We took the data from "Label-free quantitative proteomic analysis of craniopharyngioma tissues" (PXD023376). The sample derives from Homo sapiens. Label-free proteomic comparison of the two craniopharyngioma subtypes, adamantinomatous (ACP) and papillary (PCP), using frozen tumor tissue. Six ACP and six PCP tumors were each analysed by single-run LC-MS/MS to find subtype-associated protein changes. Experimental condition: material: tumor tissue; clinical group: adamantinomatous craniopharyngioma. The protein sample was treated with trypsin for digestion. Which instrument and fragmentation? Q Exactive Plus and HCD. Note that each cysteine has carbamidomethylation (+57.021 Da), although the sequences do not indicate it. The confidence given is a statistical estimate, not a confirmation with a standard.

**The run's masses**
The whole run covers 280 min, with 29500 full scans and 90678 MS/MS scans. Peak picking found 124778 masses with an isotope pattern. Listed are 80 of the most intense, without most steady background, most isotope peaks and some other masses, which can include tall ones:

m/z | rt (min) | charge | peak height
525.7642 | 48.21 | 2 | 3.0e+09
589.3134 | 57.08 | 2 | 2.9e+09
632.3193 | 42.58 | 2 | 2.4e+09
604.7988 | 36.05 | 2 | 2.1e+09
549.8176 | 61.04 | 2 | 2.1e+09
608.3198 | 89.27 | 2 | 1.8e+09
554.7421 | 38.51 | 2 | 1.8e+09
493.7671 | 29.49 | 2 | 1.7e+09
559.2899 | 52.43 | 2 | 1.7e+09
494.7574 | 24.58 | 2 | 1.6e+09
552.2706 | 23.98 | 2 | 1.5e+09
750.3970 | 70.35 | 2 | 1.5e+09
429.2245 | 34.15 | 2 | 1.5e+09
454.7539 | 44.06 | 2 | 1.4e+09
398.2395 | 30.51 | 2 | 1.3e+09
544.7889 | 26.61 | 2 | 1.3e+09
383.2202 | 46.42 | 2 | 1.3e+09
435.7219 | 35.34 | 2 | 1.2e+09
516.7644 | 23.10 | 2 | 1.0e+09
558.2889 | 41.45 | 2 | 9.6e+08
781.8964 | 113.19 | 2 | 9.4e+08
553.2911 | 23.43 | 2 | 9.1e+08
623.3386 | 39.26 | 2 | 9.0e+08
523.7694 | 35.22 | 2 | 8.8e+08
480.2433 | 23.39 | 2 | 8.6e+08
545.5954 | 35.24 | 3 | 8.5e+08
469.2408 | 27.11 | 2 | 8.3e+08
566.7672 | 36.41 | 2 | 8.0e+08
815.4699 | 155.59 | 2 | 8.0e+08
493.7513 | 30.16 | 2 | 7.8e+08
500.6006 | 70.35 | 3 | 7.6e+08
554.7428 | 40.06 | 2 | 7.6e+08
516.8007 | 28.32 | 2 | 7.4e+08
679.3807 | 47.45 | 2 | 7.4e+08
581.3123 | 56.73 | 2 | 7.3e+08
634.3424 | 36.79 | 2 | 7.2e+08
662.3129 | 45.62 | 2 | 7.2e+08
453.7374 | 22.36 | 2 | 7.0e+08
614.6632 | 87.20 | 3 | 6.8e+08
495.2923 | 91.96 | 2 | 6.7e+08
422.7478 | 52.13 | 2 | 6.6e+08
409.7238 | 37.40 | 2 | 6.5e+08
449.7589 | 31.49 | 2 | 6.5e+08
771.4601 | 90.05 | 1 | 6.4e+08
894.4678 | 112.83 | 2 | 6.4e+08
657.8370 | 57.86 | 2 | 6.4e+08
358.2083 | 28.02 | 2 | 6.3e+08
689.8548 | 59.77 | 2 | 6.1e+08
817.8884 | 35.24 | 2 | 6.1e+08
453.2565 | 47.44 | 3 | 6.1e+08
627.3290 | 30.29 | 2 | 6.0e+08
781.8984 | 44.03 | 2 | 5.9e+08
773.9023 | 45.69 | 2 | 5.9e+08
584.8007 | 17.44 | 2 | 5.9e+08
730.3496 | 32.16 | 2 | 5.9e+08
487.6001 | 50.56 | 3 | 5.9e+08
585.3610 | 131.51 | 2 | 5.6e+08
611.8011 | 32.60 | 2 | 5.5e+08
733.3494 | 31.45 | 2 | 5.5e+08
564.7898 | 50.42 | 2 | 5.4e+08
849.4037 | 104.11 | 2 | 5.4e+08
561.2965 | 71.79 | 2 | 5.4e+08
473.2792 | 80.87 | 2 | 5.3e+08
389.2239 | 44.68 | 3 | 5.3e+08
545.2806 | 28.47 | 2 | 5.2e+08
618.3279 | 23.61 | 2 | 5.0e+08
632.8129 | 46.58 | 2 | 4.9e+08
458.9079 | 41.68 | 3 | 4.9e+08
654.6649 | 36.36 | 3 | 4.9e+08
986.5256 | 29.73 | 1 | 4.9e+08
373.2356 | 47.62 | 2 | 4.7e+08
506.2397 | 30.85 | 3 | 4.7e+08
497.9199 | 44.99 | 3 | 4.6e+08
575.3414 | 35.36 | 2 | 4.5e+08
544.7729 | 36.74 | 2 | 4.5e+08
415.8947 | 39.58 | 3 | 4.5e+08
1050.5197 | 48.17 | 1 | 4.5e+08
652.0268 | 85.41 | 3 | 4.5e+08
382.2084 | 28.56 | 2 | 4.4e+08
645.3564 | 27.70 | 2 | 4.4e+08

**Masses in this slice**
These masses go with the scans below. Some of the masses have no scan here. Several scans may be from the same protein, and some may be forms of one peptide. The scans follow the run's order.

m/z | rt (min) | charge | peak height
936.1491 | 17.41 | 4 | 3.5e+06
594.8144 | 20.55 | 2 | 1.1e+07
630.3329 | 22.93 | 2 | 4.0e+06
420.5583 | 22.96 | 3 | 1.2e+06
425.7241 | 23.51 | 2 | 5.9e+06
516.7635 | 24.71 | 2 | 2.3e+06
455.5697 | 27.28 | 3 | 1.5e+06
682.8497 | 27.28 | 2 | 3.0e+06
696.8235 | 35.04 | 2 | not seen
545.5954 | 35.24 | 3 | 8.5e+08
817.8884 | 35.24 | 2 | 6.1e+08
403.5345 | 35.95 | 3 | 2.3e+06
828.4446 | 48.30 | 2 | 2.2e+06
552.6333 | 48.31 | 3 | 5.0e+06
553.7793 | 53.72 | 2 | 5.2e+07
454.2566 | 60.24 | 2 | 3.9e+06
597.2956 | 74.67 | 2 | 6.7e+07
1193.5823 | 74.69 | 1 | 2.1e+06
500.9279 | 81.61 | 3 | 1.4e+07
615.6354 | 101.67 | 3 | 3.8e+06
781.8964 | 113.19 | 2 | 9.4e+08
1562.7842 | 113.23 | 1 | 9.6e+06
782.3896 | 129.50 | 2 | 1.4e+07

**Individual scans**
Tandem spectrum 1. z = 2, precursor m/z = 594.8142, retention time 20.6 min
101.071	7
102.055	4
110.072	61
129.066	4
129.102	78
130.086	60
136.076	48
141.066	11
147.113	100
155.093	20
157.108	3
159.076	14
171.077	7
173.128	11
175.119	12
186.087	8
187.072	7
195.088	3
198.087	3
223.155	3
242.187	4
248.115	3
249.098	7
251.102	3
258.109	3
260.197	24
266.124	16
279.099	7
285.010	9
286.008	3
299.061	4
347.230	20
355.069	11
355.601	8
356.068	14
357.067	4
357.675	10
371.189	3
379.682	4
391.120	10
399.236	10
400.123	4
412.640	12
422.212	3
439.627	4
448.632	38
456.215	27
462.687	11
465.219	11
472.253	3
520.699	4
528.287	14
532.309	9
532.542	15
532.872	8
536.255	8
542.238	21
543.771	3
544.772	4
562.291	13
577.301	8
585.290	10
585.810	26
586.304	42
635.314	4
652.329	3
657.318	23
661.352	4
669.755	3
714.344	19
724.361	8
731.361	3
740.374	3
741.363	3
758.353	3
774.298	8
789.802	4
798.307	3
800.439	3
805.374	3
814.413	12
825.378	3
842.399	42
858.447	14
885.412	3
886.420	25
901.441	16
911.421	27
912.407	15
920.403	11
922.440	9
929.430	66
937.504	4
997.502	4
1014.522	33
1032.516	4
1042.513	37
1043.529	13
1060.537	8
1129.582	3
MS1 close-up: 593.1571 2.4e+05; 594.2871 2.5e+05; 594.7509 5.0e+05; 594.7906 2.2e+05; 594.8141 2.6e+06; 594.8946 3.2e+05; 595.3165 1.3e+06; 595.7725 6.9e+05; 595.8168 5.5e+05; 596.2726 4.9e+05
What each peak is:
y1 +K: 147.113
y2 +L: 260.197
y3 +S: 347.230
y5 +GQ: 532.309
y6 +E: 661.352
y9 +LEE: 1032.516
b3 +RLE: 399.236
b5 +EE: 657.318
b6 +G: 714.344
b6²⁺: 357.675
b7 +Q: 842.399
b8 +S: 929.430
b8²⁺: 465.219
b9 +L: 1042.513
y1-H2O: 129.102
y1-NH3: 130.086
y2-H2O: 242.187
y9-H2O: 1014.522
b7-NH3: 825.378
b8-H2O: 911.421
b8-NH3: 912.407
b8-H2O²⁺: 456.215
a8: 901.441
parent-H2O²⁺: 585.810
parent-NH3²⁺: 586.304
int. EG-CO: 159.076
int. GQ: 186.087
int. EG: 187.072
Imm-Q: 101.071
Imm-E: 102.055
Leading candidate: RLEEEGQSLK [99%]

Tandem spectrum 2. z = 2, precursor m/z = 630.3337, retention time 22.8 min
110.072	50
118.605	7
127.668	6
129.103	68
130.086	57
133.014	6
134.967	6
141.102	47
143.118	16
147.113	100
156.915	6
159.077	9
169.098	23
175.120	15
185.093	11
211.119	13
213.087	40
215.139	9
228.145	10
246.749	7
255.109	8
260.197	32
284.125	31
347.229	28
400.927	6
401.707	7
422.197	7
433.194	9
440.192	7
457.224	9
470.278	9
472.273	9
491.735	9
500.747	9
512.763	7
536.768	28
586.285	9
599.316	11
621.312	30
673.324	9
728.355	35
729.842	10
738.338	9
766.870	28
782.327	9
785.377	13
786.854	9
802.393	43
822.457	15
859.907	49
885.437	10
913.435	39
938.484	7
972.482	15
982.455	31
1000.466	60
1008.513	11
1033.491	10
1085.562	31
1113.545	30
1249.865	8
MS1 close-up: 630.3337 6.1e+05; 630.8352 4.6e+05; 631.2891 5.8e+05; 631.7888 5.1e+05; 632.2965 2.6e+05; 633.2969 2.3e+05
Against scan 1, the neutral mass is about 71.04 Da heavier. Recurring here: that scan's y1, y2 and y3. Shifted by that mass: scan 1's b3 to 470.278 (b4 here), b5 to 728.355 (b6 here), b6 to 785.377 (b7 here), b7 to 913.435 (b8 here), b8 to 1000.466 (b9 here).
What each peak is:
y1 +K: 147.113
y2 +L: 260.197
y3 +S: 347.229
b2 +AR: 228.145
b4 +LE: 470.278
b5 +E: 599.316
b6 +E: 728.355
b7 +G: 785.377
b8 +Q: 913.435
b8²⁺: 457.224
b9 +S: 1000.466
b9²⁺: 500.747
b10 +L: 1113.545
y1-H2O: 129.103
y1-NH3: 130.086
b2-NH3: 211.119
b9-H2O: 982.455
b9-H2O²⁺: 491.735
a8: 885.437
a10: 1085.562
Leading candidate: ARLEEEGQSLK [99%]

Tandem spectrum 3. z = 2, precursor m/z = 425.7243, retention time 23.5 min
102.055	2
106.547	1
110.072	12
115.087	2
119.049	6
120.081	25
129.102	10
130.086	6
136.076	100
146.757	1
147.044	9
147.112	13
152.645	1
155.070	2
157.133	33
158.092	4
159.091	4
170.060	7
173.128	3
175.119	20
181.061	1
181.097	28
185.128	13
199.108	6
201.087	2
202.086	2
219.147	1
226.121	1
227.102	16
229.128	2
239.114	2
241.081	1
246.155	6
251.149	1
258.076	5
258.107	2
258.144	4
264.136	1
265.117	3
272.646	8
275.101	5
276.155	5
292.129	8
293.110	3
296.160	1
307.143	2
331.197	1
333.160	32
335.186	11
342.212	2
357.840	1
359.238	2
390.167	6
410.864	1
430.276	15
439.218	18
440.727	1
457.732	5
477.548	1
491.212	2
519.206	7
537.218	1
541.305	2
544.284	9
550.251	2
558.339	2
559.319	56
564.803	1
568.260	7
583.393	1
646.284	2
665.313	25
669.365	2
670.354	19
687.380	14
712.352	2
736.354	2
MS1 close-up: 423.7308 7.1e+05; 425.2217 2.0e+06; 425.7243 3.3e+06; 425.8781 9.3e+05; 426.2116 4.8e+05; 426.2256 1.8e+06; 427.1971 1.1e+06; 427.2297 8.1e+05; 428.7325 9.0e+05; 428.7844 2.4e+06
What each peak is:
y1 +R: 175.119
y2 +A: 246.155
y3 +L: 359.238
y4 +A: 430.276
y5 +E: 559.319
y6 +Q: 687.380
b2 +YQ: 292.129
y1-NH3: 158.092
y2-NH3: 229.128
y3-NH3: 342.212
y5-H2O: 541.305
y6-H2O: 669.365
y6-NH3: 670.354
y6-H2O²⁺: 335.186
b2-NH3: 275.101
a2: 264.136
int. AL-CO: 157.133
int. AL: 185.128
int. EA: 201.087
int. QE: 258.107
Imm-E: 102.055
Imm-Y: 136.076
Leading candidate: YQEALAR [99%]

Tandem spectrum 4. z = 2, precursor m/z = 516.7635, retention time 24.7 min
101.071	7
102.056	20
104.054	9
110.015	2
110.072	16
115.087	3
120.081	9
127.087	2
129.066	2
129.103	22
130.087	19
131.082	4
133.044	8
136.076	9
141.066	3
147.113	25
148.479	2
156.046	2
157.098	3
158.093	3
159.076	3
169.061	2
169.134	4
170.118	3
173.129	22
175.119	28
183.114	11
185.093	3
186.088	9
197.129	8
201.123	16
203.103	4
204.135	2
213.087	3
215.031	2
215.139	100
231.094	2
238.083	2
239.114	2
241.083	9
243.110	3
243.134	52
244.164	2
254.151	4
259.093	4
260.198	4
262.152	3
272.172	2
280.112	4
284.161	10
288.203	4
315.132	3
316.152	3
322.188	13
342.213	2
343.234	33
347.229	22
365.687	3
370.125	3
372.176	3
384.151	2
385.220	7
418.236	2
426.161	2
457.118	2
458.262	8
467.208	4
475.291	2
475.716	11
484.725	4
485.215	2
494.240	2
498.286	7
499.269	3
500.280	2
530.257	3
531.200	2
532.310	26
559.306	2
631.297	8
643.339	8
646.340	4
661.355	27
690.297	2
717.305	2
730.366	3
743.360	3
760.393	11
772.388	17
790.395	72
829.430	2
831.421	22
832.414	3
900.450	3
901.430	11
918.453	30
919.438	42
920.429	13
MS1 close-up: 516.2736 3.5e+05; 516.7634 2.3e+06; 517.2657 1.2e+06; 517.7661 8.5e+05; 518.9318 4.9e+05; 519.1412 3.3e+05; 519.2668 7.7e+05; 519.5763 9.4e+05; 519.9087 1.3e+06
Against scan 1, this peptide measures about 156.10 Da lighter. Shared peaks include that scan's y1, y2, y3, y5 and y6. Moved by the same mass: scan 1's b3 to 243.134 (b2 here).
What each peak is:
y1 +K: 147.113
y2 +L: 260.198
y3 +S: 347.229
y4 +Q: 475.291
y5 +G: 532.310
y6 +E: 661.355
y7 +E: 790.395
y8 +E: 919.438
b2 +LE: 243.134
b3 +E: 372.176
y1-H2O: 129.103
y1-NH3: 130.087
y4-NH3: 458.262
y6-H2O: 643.339
y7-H2O: 772.388
y8-H2O: 901.430
a2: 215.139
int. GQ-CO: 158.093
int. SL-CO: 173.129
int. SL-H2O: 183.114
int. GQ: 186.088
int. SL: 201.123
int. EE-H2O: 241.083
int. EE: 259.093
int. EGQ: 315.132
Imm-Q: 101.071
Imm-E: 102.056
Leading candidate: LEEEGQSLK [99%]

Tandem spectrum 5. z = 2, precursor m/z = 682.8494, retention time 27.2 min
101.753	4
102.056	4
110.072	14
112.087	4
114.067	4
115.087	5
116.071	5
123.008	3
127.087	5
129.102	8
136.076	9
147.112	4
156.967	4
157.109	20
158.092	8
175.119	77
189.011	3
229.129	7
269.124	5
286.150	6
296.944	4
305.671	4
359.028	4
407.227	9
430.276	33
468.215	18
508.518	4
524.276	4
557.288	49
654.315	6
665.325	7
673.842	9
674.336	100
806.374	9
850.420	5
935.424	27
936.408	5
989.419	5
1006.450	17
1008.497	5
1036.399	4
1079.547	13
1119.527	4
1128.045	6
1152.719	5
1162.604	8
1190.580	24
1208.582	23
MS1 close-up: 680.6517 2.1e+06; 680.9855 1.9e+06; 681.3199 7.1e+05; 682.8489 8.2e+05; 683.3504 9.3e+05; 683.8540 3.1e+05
Against scan 3, this peptide measures about 514.25 Da heavier. The peaks in common include that scan's y1 and y4. Moved by the same mass: that scan's b2 to 806.374 (b7 here).
What each peak is:
y1 +R: 175.119
y4 +ALA: 430.276
y9: 1008.497
y10 +A: 1079.547
y11 +E: 1208.582
b2 +RE: 286.150
b7: 806.374
b8 +E: 935.424
b8²⁺: 468.215
b9 +A: 1006.450
b10 +L: 1119.527
b11 +A: 1190.580
y1-H2O: 157.109
y1-NH3: 158.092
y2-NH3: 229.129
b2-NH3: 269.124
b9-NH3: 989.419
parent-H2O²⁺: 673.842
parent-NH3²⁺: 674.336
Imm-E: 102.056
Imm-R-NH3: 112.087
Imm-Y: 136.076
Leading candidate: REAASYQEALAR [99%]

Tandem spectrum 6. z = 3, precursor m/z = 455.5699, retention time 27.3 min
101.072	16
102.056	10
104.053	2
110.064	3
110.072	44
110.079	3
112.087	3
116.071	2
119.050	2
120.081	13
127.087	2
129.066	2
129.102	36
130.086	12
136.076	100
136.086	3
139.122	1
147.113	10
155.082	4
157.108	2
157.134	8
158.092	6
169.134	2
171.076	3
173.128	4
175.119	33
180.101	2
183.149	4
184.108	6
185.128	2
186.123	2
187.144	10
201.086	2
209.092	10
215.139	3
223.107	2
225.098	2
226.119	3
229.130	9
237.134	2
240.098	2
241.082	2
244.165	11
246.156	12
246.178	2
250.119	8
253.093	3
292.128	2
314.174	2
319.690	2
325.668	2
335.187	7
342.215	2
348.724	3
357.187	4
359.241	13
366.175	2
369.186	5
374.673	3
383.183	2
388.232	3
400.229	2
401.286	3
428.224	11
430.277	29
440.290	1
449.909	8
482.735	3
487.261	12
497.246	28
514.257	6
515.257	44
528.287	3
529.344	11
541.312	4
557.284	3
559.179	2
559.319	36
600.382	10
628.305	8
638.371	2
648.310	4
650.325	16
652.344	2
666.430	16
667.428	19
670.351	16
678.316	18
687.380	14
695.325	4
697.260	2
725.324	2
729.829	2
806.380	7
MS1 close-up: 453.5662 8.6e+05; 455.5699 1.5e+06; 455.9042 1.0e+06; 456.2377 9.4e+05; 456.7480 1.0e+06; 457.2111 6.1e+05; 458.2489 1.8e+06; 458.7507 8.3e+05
The same neutral mass as scan 5, at another charge and at about the same time. Shared peaks include that scan's b7, y1 and y4.
What each peak is:
y1 +R: 175.119
y2 +A: 246.156
y3 +L: 359.241
y4 +A: 430.277
y5 +E: 559.319
y6 +Q: 687.380
b3 +REA: 357.187
b4 +A: 428.224
b5 +S: 515.257
b6 +Y: 678.316
b7 +Q: 806.380
y1-H2O: 157.108
y1-NH3: 158.092
y2-NH3: 229.130
y3-NH3: 342.215
y5-H2O: 541.312
y6-NH3: 670.351
y6-H2O²⁺: 335.187
b5-H2O: 497.246
a4: 400.229
a5: 487.261
a6: 650.325
int. AL-CO: 157.134
int. AL: 185.128
int. EA: 201.086
int. YQ: 292.128
Imm-Q: 101.072
Imm-E: 102.056
Imm-R-NH3: 112.087
Imm-Y: 136.076
Leading candidate: REAASYQEALAR [99%]

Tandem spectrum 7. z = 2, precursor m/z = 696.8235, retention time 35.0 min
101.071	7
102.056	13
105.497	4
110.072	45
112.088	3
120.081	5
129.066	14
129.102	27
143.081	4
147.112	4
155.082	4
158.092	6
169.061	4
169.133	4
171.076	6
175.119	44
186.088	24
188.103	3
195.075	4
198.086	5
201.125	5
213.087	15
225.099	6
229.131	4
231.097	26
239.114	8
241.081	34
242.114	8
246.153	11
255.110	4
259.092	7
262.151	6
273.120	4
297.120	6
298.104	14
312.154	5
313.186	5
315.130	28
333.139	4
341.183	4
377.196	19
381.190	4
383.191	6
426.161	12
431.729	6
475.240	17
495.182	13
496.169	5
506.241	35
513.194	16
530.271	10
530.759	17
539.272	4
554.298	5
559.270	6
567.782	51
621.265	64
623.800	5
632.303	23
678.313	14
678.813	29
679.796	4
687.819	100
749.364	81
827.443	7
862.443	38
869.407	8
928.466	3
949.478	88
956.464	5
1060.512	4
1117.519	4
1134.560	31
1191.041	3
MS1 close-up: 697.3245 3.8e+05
What each peak is:
y1 +R: 175.119
y2 +A: 246.153
y3 +M: 377.196
y4 +E: 506.241
y5 +D: 621.265
y6 +K: 749.364
y7 +L: 862.443
y7²⁺: 431.729
y8 +S: 949.478
y8²⁺: 475.240
y9²⁺ +Q: 539.272
y10 +G: 1134.560
y10²⁺: 567.782
y11²⁺ +E: 632.303
b2 +EE: 259.092
y1-NH3: 158.092
y2-NH3: 229.131
y9-NH3: 1060.512
y9-H2O²⁺: 530.271
y9-NH3²⁺: 530.759
y10-NH3: 1117.519
y10-NH3²⁺: 559.270
y11-NH3²⁺: 623.800
b2-H2O: 241.081
b3-H2O: 298.104
b4-H2O: 426.161
b5-H2O: 513.194
b8-H2O: 869.407
a1: 102.056
a2: 231.097
parent-H2O²⁺: 687.819
int. GQ: 186.088
int. SL: 201.125
int. GQS-H2O: 255.110
int. GQS: 273.120
int. EGQ-H2O: 297.120
int. EGQ: 315.130
Imm-Q: 101.071
Imm-R-NH3: 112.088
Leading candidate: EEGQSLKDEMAR [99%]

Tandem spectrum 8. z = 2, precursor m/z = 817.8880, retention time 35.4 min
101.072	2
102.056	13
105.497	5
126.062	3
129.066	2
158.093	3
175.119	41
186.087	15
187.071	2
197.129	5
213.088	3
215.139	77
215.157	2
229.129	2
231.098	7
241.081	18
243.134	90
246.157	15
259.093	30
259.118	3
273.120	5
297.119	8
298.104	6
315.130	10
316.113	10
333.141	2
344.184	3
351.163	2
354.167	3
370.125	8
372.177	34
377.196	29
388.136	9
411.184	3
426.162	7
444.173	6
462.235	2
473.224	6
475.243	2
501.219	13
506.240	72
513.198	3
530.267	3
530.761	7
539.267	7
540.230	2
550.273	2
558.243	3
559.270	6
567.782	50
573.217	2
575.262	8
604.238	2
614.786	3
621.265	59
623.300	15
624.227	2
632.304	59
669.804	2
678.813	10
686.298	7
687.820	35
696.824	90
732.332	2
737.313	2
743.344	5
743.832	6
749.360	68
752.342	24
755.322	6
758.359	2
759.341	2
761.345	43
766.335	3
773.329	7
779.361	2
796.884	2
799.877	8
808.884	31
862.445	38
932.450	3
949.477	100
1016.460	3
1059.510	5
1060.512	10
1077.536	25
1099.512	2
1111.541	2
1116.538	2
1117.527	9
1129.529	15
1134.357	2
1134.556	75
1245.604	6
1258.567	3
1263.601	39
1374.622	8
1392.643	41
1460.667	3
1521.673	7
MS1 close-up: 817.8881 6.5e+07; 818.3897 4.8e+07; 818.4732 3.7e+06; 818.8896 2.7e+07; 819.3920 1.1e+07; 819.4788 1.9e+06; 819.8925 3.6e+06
Compared with scan 7, this peptide measures about 242.13 Da heavier. The peaks in common include that scan's y6, y7, y8, y8²⁺, y9²⁺, y10, y10²⁺ and y11²⁺. Moved by the same mass: that scan's b2 to 501.219 (b4 here).
What each peak is:
y1 +R: 175.119
y2 +A: 246.157
y3 +M: 377.196
y4 +E: 506.240
y5 +D: 621.265
y6 +K: 749.360
y7 +L: 862.445
y8 +S: 949.477
y8²⁺: 475.243
y9 +Q: 1077.536
y9²⁺: 539.267
y10 +G: 1134.556
y10²⁺: 567.782
y11 +E: 1263.601
y11²⁺: 632.304
y12 +E: 1392.643
y12²⁺: 696.824
y13 +E: 1521.673
y13²⁺: 761.345
b2 +LE: 243.134
b3 +E: 372.177
b4 +E: 501.219
b5 +G: 558.243
b6 +Q: 686.298
b7 +S: 773.329
b10 +LKD: 1129.529
b13 +EMA: 1460.667
y1-NH3: 158.093
y2-NH3: 229.129
y5-NH3: 604.238
y6-NH3: 732.332
y8-NH3: 932.450
y9-NH3: 1060.512
y9-H2O²⁺: 530.267
y9-NH3²⁺: 530.761
y10-H2O: 1116.538
y10-NH3: 1117.527
y10-NH3²⁺: 559.270
y11-H2O²⁺: 623.300
y12-H2O: 1374.622
y12-H2O²⁺: 687.820
y13-H2O²⁺: 752.342
b3-H2O: 354.167
b5-H2O: 540.230
b7-H2O: 755.322
a2: 215.139
a3: 344.184
a4: 473.224
parent-H2O²⁺: 808.884
int. GQ: 186.087
int. EG: 187.071
int. EE-CO: 231.098
int. EE-H2O: 241.081
int. EE: 259.093
int. GQS: 273.120
int. EGQ-H2O: 297.119
int. EEG-H2O: 298.104
int. EGQ: 315.130
int. EEG: 316.113
int. EEE-H2O: 370.125
int. EEE: 388.136
int. EEGQ: 444.173
Imm-Q: 101.072
Imm-E: 102.056
Leading candidate: LEEEGQSLKDEMAR [99%]

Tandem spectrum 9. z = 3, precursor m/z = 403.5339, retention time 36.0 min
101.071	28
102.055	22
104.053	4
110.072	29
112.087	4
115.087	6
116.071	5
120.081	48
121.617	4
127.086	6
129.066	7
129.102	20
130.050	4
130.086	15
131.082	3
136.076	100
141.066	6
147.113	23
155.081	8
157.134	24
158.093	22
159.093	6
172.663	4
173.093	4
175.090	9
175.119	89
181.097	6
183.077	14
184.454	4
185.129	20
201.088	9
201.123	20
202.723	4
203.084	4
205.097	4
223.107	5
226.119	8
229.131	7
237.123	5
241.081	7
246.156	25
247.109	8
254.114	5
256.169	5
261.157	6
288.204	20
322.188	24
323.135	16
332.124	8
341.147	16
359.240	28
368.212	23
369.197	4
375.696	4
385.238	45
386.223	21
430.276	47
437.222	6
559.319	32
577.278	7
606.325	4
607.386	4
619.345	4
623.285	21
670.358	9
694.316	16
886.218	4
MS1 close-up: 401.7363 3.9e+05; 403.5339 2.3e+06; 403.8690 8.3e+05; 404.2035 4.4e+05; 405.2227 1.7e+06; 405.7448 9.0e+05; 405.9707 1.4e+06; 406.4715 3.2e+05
Relative to scan 6, this peptide measures about 156.11 Da lighter. Recurring here: that scan's y1, y2, y3, y4 and y5.
What each peak is:
y1 +R: 175.119
y2 +A: 246.156
y3 +L: 359.240
y4 +A: 430.276
y5 +E: 559.319
b2 +EA: 201.088
y1-NH3: 158.093
y2-NH3: 229.131
b2-H2O: 183.077
b3-H2O: 254.114
b4-H2O: 341.147
a1: 102.055
a2: 173.093
int. AL-CO: 157.134
int. AL: 185.129
Imm-Q: 101.071
Imm-R-NH3: 112.087
Imm-Y: 136.076
Leading candidate: EAASYQEALAR [99%]

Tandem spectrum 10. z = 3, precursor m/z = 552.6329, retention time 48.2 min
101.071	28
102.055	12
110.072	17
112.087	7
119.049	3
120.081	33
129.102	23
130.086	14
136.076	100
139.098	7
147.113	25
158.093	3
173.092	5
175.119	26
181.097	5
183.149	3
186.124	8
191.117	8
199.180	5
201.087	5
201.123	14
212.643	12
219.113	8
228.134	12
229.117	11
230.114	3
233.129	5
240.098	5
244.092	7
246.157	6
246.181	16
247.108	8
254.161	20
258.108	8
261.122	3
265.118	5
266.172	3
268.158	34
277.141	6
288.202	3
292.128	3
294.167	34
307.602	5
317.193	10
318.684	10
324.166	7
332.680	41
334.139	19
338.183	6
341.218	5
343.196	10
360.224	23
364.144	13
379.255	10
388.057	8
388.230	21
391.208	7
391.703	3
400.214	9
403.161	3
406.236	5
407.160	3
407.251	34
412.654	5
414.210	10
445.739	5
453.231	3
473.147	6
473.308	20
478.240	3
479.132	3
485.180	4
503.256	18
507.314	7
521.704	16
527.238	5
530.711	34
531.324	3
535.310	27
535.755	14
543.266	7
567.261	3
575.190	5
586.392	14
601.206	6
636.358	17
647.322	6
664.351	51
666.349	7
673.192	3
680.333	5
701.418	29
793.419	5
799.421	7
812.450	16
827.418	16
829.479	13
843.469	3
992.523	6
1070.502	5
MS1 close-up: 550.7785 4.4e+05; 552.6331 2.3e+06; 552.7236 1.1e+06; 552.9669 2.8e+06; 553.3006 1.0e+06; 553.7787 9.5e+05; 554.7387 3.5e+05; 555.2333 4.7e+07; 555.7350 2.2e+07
What each peak is:
y1 +K: 147.113
y2 +V: 246.181
y3 +N: 360.224
y4 +L: 473.308
y5 +L: 586.392
y6 +D: 701.418
y7 +Q: 829.479
b2 +RH: 294.167
b3 +L: 407.251
b4 +Q: 535.310
b4²⁺: 268.158
b5 +E: 664.351
b5²⁺: 332.680
b6 +Y: 827.418
b6²⁺: 414.210
b7²⁺ +Q: 478.240
b8 +D: 1070.502
b8²⁺: 535.755
y1-H2O: 129.102
y1-NH3: 130.086
y3-NH3: 343.196
y7-NH3: 812.450
y7-H2O²⁺: 406.236
b2-NH3: 277.141
b5-NH3: 647.322
b5-NH3²⁺: 324.166
b8-NH3²⁺: 527.238
a2: 266.172
a3: 379.255
a4: 507.314
a5: 636.358
a6: 799.421
int. DL-CO: 201.123
int. LN: 228.134
int. DL: 229.117
int. QE-CO: 230.114
int. QE-H2O: 240.098
int. QD: 244.092
int. QE: 258.108
int. YQ: 292.128
int. LLN: 341.218
Imm-Q: 101.071
Imm-E: 102.055
Imm-H: 110.072
Imm-R-NH3: 112.087
Imm-Y: 136.076
Leading candidate: RHLQEYQDLLNVK [99%]

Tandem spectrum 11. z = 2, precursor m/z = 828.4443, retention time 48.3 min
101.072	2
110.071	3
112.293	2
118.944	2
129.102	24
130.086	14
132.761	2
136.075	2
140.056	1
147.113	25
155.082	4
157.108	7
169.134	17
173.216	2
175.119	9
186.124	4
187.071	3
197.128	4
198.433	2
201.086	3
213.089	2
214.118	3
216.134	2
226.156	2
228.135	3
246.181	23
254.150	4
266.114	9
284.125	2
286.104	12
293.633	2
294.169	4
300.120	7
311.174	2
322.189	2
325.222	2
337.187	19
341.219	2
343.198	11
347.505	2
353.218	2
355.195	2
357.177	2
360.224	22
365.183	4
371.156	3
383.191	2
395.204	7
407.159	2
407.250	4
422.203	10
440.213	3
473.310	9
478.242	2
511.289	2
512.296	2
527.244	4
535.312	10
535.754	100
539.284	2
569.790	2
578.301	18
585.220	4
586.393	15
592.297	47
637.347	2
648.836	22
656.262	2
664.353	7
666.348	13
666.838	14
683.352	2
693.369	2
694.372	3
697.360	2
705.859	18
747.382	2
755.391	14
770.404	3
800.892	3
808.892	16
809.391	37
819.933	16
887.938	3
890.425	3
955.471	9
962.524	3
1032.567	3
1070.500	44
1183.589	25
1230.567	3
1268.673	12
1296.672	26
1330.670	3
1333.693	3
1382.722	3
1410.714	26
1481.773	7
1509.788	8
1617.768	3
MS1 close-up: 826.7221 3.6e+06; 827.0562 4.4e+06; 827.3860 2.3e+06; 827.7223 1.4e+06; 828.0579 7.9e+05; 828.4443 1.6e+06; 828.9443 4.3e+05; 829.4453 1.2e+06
The same neutral mass as scan 10, at another charge and at about the same time. Recurring here: scan 10's b7²⁺, b8, b8²⁺, y1, y2, y3, y4 and y5.
What each peak is:
y1 +K: 147.113
y2 +V: 246.181
y3 +N: 360.224
y4 +L: 473.310
y5 +L: 586.393
b2 +RH: 294.169
b3 +L: 407.250
b4 +Q: 535.312
b5 +E: 664.353
b7 +YQ: 955.471
b7²⁺: 478.242
b8 +D: 1070.500
b8²⁺: 535.754
b9 +L: 1183.589
b9²⁺: 592.297
b10 +L: 1296.672
b10²⁺: 648.836
b11 +N: 1410.714
b11²⁺: 705.859
b12 +V: 1509.788
b12²⁺: 755.391
y1-H2O: 129.102
y1-NH3: 130.086
y3-NH3: 343.198
y12-H2O: 1481.773
b8-NH3²⁺: 527.244
a10: 1268.673
a11: 1382.722
parent-NH3²⁺: 819.933
int. NV-CO: 186.124
int. NV: 214.118
int. LN: 228.135
int. LLN: 341.219
int. QDL: 357.177
int. YQD: 407.159
Imm-Q: 101.072
Imm-H: 110.071
Imm-Y: 136.075
Leading candidate: RHLQEYQDLLNVK [99%]

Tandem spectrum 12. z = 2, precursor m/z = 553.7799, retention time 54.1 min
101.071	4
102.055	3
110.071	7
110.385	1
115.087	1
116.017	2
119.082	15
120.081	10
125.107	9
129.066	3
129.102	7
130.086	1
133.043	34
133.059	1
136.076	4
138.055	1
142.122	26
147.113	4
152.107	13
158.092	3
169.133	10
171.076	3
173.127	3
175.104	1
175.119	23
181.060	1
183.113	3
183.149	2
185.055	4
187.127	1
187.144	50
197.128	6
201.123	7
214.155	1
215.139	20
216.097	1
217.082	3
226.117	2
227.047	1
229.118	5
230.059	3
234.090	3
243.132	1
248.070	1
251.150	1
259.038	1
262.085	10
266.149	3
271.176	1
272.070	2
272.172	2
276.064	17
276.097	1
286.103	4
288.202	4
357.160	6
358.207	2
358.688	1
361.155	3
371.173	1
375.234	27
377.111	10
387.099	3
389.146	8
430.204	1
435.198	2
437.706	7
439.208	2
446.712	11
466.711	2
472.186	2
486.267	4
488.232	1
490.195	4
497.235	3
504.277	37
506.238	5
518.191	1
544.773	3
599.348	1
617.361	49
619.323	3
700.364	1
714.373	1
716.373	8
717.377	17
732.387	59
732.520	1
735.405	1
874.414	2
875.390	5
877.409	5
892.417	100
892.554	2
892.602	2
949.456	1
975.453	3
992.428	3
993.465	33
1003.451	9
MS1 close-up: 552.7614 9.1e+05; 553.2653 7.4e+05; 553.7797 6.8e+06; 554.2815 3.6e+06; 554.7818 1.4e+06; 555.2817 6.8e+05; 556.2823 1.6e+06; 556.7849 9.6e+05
What each peak is:
y1 +R: 175.119
y2 +L: 288.202
y3 +S: 375.234
y4 +E: 504.277
y5 +L: 617.361
y6 +D: 732.387
y7 +C: 892.417
y7²⁺: 446.712
y8 +T: 993.465
y8²⁺: 497.235
b2 +LT: 215.139
b4 +CD: 490.195
y1-NH3: 158.092
y2-NH3: 271.176
y3-NH3: 358.207
y4-H2O: 486.267
y5-H2O: 599.348
y6-H2O: 714.373
y7-H2O: 874.414
y7-NH3: 875.390
y7-H2O²⁺: 437.706
y8-H2O: 975.453
y8-H2O²⁺: 488.232
b2-H2O: 197.128
b3-H2O: 357.160
b4-H2O: 472.186
a2: 187.144
parent-H2O²⁺: 544.773
int. SL-CO: 173.127
int. SL-H2O: 183.113
int. SL: 201.123
int. ES: 217.082
int. DL: 229.118
int. TC-CO: 234.090
int. LE: 243.132
int. CD-CO: 248.070
int. TC: 262.085
int. CD: 276.064
int. TCD: 377.111
int. CDL: 389.146
int. CDLE: 518.191
Imm-E: 102.055
Imm-C(cam): 133.043
Leading candidate: LTCDLESLR [99%]

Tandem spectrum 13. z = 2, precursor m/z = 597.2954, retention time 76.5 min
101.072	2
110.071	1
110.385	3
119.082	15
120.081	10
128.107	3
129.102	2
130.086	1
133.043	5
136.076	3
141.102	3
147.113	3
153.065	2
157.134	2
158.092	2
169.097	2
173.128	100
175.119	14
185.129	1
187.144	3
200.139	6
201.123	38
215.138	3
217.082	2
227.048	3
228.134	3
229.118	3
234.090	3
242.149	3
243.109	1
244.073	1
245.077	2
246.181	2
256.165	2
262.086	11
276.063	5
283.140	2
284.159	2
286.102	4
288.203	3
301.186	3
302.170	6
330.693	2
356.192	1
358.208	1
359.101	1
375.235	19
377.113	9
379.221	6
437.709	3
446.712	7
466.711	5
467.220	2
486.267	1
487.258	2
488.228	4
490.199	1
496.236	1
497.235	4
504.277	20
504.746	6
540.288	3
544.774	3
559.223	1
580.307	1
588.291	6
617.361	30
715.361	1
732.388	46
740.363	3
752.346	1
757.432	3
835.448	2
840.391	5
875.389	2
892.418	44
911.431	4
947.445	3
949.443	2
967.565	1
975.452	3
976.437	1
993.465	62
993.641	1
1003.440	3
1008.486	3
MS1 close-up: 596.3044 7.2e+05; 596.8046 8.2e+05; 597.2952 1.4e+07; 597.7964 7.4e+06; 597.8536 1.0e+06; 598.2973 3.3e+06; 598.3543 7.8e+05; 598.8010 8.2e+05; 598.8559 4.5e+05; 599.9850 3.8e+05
Relative to scan 12, this peptide measures about 87.03 Da heavier. Recurring here: scan 12's y3, y4, y5, y6, y7, y7²⁺, y8 and y8²⁺. Shifted by that mass: scan 12's b2 to 302.170 (b3 here).
What each peak is:
y1 +R: 175.119
y2 +L: 288.203
y3 +S: 375.235
y4 +E: 504.277
y5 +L: 617.361
y6 +D: 732.388
y7 +C: 892.418
y7²⁺: 446.712
y8 +T: 993.465
y8²⁺: 497.235
b2 +SL: 201.123
b3 +T: 302.170
y1-NH3: 158.092
y3-NH3: 358.208
y4-H2O: 486.267
y6-NH3: 715.361
y7-NH3: 875.389
y7-H2O²⁺: 437.709
y8-H2O: 975.452
y8-NH3: 976.437
y8-H2O²⁺: 488.228
y9-H2O²⁺: 544.774
b3-H2O: 284.159
b5-H2O: 559.223
a2: 173.128
parent-H2O²⁺: 588.291
int. LT-CO: 187.144
int. LT: 215.138
int. ES: 217.082
int. DL: 229.118
int. TC-CO: 234.090
int. TC-H2O: 244.073
int. TC: 262.086
int. CD: 276.063
int. TCD-H2O: 359.101
int. TCD: 377.113
int. LTCD: 490.199
Imm-C(cam): 133.043
Leading candidate: SLTCDLESLR [99%]

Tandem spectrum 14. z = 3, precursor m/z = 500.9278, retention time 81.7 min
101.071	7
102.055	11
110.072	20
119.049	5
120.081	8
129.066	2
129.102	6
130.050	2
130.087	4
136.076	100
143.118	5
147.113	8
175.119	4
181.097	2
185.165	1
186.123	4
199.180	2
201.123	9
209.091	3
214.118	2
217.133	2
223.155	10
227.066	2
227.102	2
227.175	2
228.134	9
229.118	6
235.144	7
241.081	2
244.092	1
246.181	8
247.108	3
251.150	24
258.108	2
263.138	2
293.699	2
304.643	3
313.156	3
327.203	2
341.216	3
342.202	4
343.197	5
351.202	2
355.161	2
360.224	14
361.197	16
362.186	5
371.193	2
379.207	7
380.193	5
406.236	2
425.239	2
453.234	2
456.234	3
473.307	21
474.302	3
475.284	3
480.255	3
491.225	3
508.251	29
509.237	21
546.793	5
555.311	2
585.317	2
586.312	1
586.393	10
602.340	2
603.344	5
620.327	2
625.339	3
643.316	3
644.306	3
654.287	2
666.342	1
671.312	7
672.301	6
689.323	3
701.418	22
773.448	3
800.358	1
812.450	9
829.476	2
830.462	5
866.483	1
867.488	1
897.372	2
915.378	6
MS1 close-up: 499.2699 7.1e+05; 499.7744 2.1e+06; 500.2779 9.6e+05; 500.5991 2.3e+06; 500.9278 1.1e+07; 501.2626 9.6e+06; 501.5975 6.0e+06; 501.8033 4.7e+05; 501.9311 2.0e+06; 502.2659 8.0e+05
Relative to scan 11, this peptide measures about 155.11 Da lighter. Shared peaks include that scan's y1, y2, y3, y4 and y5. Shifted by that mass: that scan's b4 to 380.193 (b3 here), b5 to 509.237 (b4 here), b7 to 800.358 (b6 here), b8 to 915.378 (b7 here).
What each peak is:
y1 +K: 147.113
y2 +V: 246.181
y3 +N: 360.224
y4 +L: 473.307
y5 +L: 586.393
y5²⁺: 293.699
y6 +D: 701.418
y7 +Q: 829.476
b2 +HL: 251.150
b3 +Q[Deamidated]: 380.193
b4 +E: 509.237
b5 +Y: 672.301
b6 +Q: 800.358
b7 +D: 915.378
y1-H2O: 129.102
y1-NH3: 130.087
y3-NH3: 343.197
y7-NH3: 812.450
y7-H2O²⁺: 406.236
b3-H2O: 362.186
b4-H2O: 491.225
b5-H2O: 654.287
b7-H2O: 897.372
a2: 223.155
a5: 644.306
int. NV-CO: 186.123
int. LL-CO: 199.180
int. DL-CO: 201.123
int. NV: 214.118
int. LL: 227.175
int. LN: 228.134
int. DL: 229.118
int. QD: 244.092
int. LNV: 327.203
int. LLN: 341.216
int. DLL: 342.202
Imm-Q: 101.071
Imm-E: 102.055
Imm-H: 110.072
Imm-Y: 136.076
Leading candidate: HLQ[Deamidated]EYQDLLNVK [55%]; HLQEYQ[Deamidated]DLLNVK [40%]
Same sequence; the site is what is uncertain.

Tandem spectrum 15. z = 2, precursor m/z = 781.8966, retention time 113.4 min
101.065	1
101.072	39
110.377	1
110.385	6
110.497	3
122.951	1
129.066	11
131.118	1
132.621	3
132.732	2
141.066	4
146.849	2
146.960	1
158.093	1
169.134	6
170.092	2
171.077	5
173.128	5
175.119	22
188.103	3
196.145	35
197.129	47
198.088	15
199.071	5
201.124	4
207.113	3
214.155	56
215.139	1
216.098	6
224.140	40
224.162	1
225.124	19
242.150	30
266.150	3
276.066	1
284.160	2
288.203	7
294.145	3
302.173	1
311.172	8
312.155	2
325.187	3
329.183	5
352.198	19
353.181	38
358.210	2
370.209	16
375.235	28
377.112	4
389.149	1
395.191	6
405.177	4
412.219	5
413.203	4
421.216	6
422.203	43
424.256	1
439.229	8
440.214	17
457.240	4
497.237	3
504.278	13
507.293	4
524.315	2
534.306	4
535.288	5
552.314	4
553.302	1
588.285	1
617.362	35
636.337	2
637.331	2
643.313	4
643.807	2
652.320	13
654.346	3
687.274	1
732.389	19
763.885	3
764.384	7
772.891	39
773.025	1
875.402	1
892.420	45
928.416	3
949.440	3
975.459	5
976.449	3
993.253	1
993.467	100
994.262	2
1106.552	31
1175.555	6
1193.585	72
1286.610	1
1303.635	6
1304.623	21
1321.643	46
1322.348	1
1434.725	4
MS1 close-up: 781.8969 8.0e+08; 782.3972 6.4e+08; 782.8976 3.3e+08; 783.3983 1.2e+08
Compared with scan 13, this peptide measures about 369.20 Da heavier. The peaks in common include scan 13's y2, y3, y4, y5, y6, y7, y8 and y8²⁺.
What each peak is:
y1 +R: 175.119
y2 +L: 288.203
y3 +S: 375.235
y4 +E: 504.278
y5 +L: 617.362
y6 +D: 732.389
y7 +C: 892.420
y8 +T: 993.467
y8²⁺: 497.237
y9 +L: 1106.552
y10 +S: 1193.585
y11 +Q: 1321.643
y12 +L: 1434.725
b2 +QL: 242.150
b3 +Q: 370.209
b4 +S: 457.240
y1-NH3: 158.093
y3-NH3: 358.210
y7-NH3: 875.402
y8-H2O: 975.459
y8-NH3: 976.449
y10-H2O²⁺: 588.285
y11-H2O: 1303.635
y11-NH3: 1304.623
y11-H2O²⁺: 652.320
b2-H2O: 224.140
b2-NH3: 225.124
b3-H2O: 352.198
b3-NH3: 353.181
b4-H2O: 439.229
b4-NH3: 440.214
b5-H2O: 552.314
b5-NH3: 553.302
b6-NH3: 654.346
b8-H2O: 928.416
a1: 101.072
a2: 214.155
parent-H2O²⁺: 772.891
int. SL-CO: 173.128
int. QS-CO: 188.103
int. LT-H2O: 197.129
int. QS-H2O: 198.088
int. SL: 201.124
int. LT: 215.139
int. QS: 216.098
int. CD: 276.066
int. SLT-H2O: 284.160
int. SLT: 302.173
int. LQS-H2O: 311.172
int. LQS: 329.183
int. TCD: 377.112
int. CDL: 389.149
Leading candidate: QLQSLTCDLESLR [99%]

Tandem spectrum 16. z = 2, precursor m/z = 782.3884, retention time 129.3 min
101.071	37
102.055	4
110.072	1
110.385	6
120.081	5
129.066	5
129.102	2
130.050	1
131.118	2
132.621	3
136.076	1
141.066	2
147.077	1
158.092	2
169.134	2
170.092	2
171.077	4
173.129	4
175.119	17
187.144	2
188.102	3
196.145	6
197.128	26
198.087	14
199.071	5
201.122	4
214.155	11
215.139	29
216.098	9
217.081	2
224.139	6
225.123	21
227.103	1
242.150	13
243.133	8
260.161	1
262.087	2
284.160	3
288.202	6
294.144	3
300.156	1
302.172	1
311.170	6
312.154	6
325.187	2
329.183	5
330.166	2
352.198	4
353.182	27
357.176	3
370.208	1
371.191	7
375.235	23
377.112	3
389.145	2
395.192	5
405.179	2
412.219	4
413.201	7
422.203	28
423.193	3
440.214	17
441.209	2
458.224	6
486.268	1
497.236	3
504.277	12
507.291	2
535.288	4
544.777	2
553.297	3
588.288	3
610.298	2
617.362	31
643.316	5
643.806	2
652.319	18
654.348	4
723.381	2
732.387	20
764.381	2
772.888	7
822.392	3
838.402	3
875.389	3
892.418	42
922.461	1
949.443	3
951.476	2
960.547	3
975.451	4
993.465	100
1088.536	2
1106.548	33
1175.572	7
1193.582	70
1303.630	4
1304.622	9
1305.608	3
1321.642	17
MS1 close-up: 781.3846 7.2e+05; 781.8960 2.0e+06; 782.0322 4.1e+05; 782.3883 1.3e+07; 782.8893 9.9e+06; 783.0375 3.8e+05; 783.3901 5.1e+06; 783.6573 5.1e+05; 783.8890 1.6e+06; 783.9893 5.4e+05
Against scan 15, this peptide measures about 0.98 Da heavier. Shared peaks include scan 15's y5, y6, y7, y8, y8²⁺, y9, y10 and y11. Shifted by that mass: that scan's b2 to 243.133, b3 to 371.191, b4 to 458.224.
What each peak is:
y1 +R: 175.119
y2 +L: 288.202
y3 +S: 375.235
y4 +E: 504.277
y5 +L: 617.362
y6 +D: 732.387
y7 +C: 892.418
y8 +T: 993.465
y8²⁺: 497.236
y9 +L: 1106.548
y10 +S: 1193.582
y11 +Q: 1321.642
b2 +Q[Deamidated]L: 243.133
b3 +Q: 371.191
b4 +S: 458.224
y1-NH3: 158.092
y4-H2O: 486.268
y7-NH3: 875.389
y8-H2O: 975.451
y9-H2O: 1088.536
y9-H2O²⁺: 544.777
y10-H2O: 1175.572
y10-H2O²⁺: 588.288
y11-H2O: 1303.630
y11-NH3: 1304.622
y11-H2O²⁺: 652.319
b2-H2O: 225.123
b3-H2O: 353.182
b4-H2O: 440.214
b5-H2O: 553.297
b6-H2O: 654.348
a1: 102.055
a2: 215.139
int. SL-CO: 173.129
int. QS-CO: 188.102
int. QS-H2O: 198.087
int. ES-H2O: 199.071
int. SL: 201.122
int. LQ-CO: 214.155
int. QS: 216.098
int. ES: 217.081
int. LQ: 242.150
int. TC: 262.087
int. SLT-H2O: 284.160
int. SLT: 302.172
int. LQS-H2O: 311.170
int. LES-H2O: 312.154
int. LQS: 329.183
int. LES: 330.166
int. TCD: 377.112
int. CDL: 389.145
Imm-Q: 101.071
Leading candidate: Q[Deamidated]LQSLTCDLESLR [95%]

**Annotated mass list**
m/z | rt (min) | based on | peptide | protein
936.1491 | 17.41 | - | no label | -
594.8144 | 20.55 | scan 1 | RLEEEGQSLK | GFAP
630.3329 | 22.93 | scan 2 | ARLEEEGQSLK | GFAP
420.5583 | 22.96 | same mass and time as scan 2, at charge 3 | ARLEEEGQSLK | GFAP
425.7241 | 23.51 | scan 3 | YQEALAR | GFAP
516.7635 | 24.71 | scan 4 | LEEEGQSLK | GFAP
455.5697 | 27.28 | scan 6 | REAASYQEALAR | GFAP
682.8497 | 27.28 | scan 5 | REAASYQEALAR | GFAP
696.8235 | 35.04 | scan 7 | EEGQSLKDEMAR | GFAP
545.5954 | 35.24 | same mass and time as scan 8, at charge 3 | LEEEGQSLKDEMAR | GFAP
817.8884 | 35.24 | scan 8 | LEEEGQSLKDEMAR | GFAP
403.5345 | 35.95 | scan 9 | EAASYQEALAR | GFAP
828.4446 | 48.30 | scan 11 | RHLQEYQDLLNVK | GFAP
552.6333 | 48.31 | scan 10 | RHLQEYQDLLNVK | GFAP
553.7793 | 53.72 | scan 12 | LTCDLESLR | GFAP
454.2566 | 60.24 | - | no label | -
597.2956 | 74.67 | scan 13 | SLTCDLESLR | GFAP
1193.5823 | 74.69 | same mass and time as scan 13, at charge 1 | SLTCDLESLR | GFAP
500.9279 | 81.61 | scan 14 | HLQ[Deamidated]EYQDLLNVK (site uncertain) | GFAP
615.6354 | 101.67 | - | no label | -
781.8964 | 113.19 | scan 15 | QLQSLTCDLESLR | GFAP
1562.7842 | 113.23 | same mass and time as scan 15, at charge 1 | QLQSLTCDLESLR | GFAP
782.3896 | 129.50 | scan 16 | Q[Deamidated]LQSLTCDLESLR | GFAP

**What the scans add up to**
- Scans 1, 2, 3, 4, 5, 6, 7, 8, 9, 10, 11, 12, 13, 14, 15 and 16: 13 peptides of Glial fibrillary acidic protein (GFAP, P14136). These scans cover residues 288-300 and 319-356 of its 432 residues.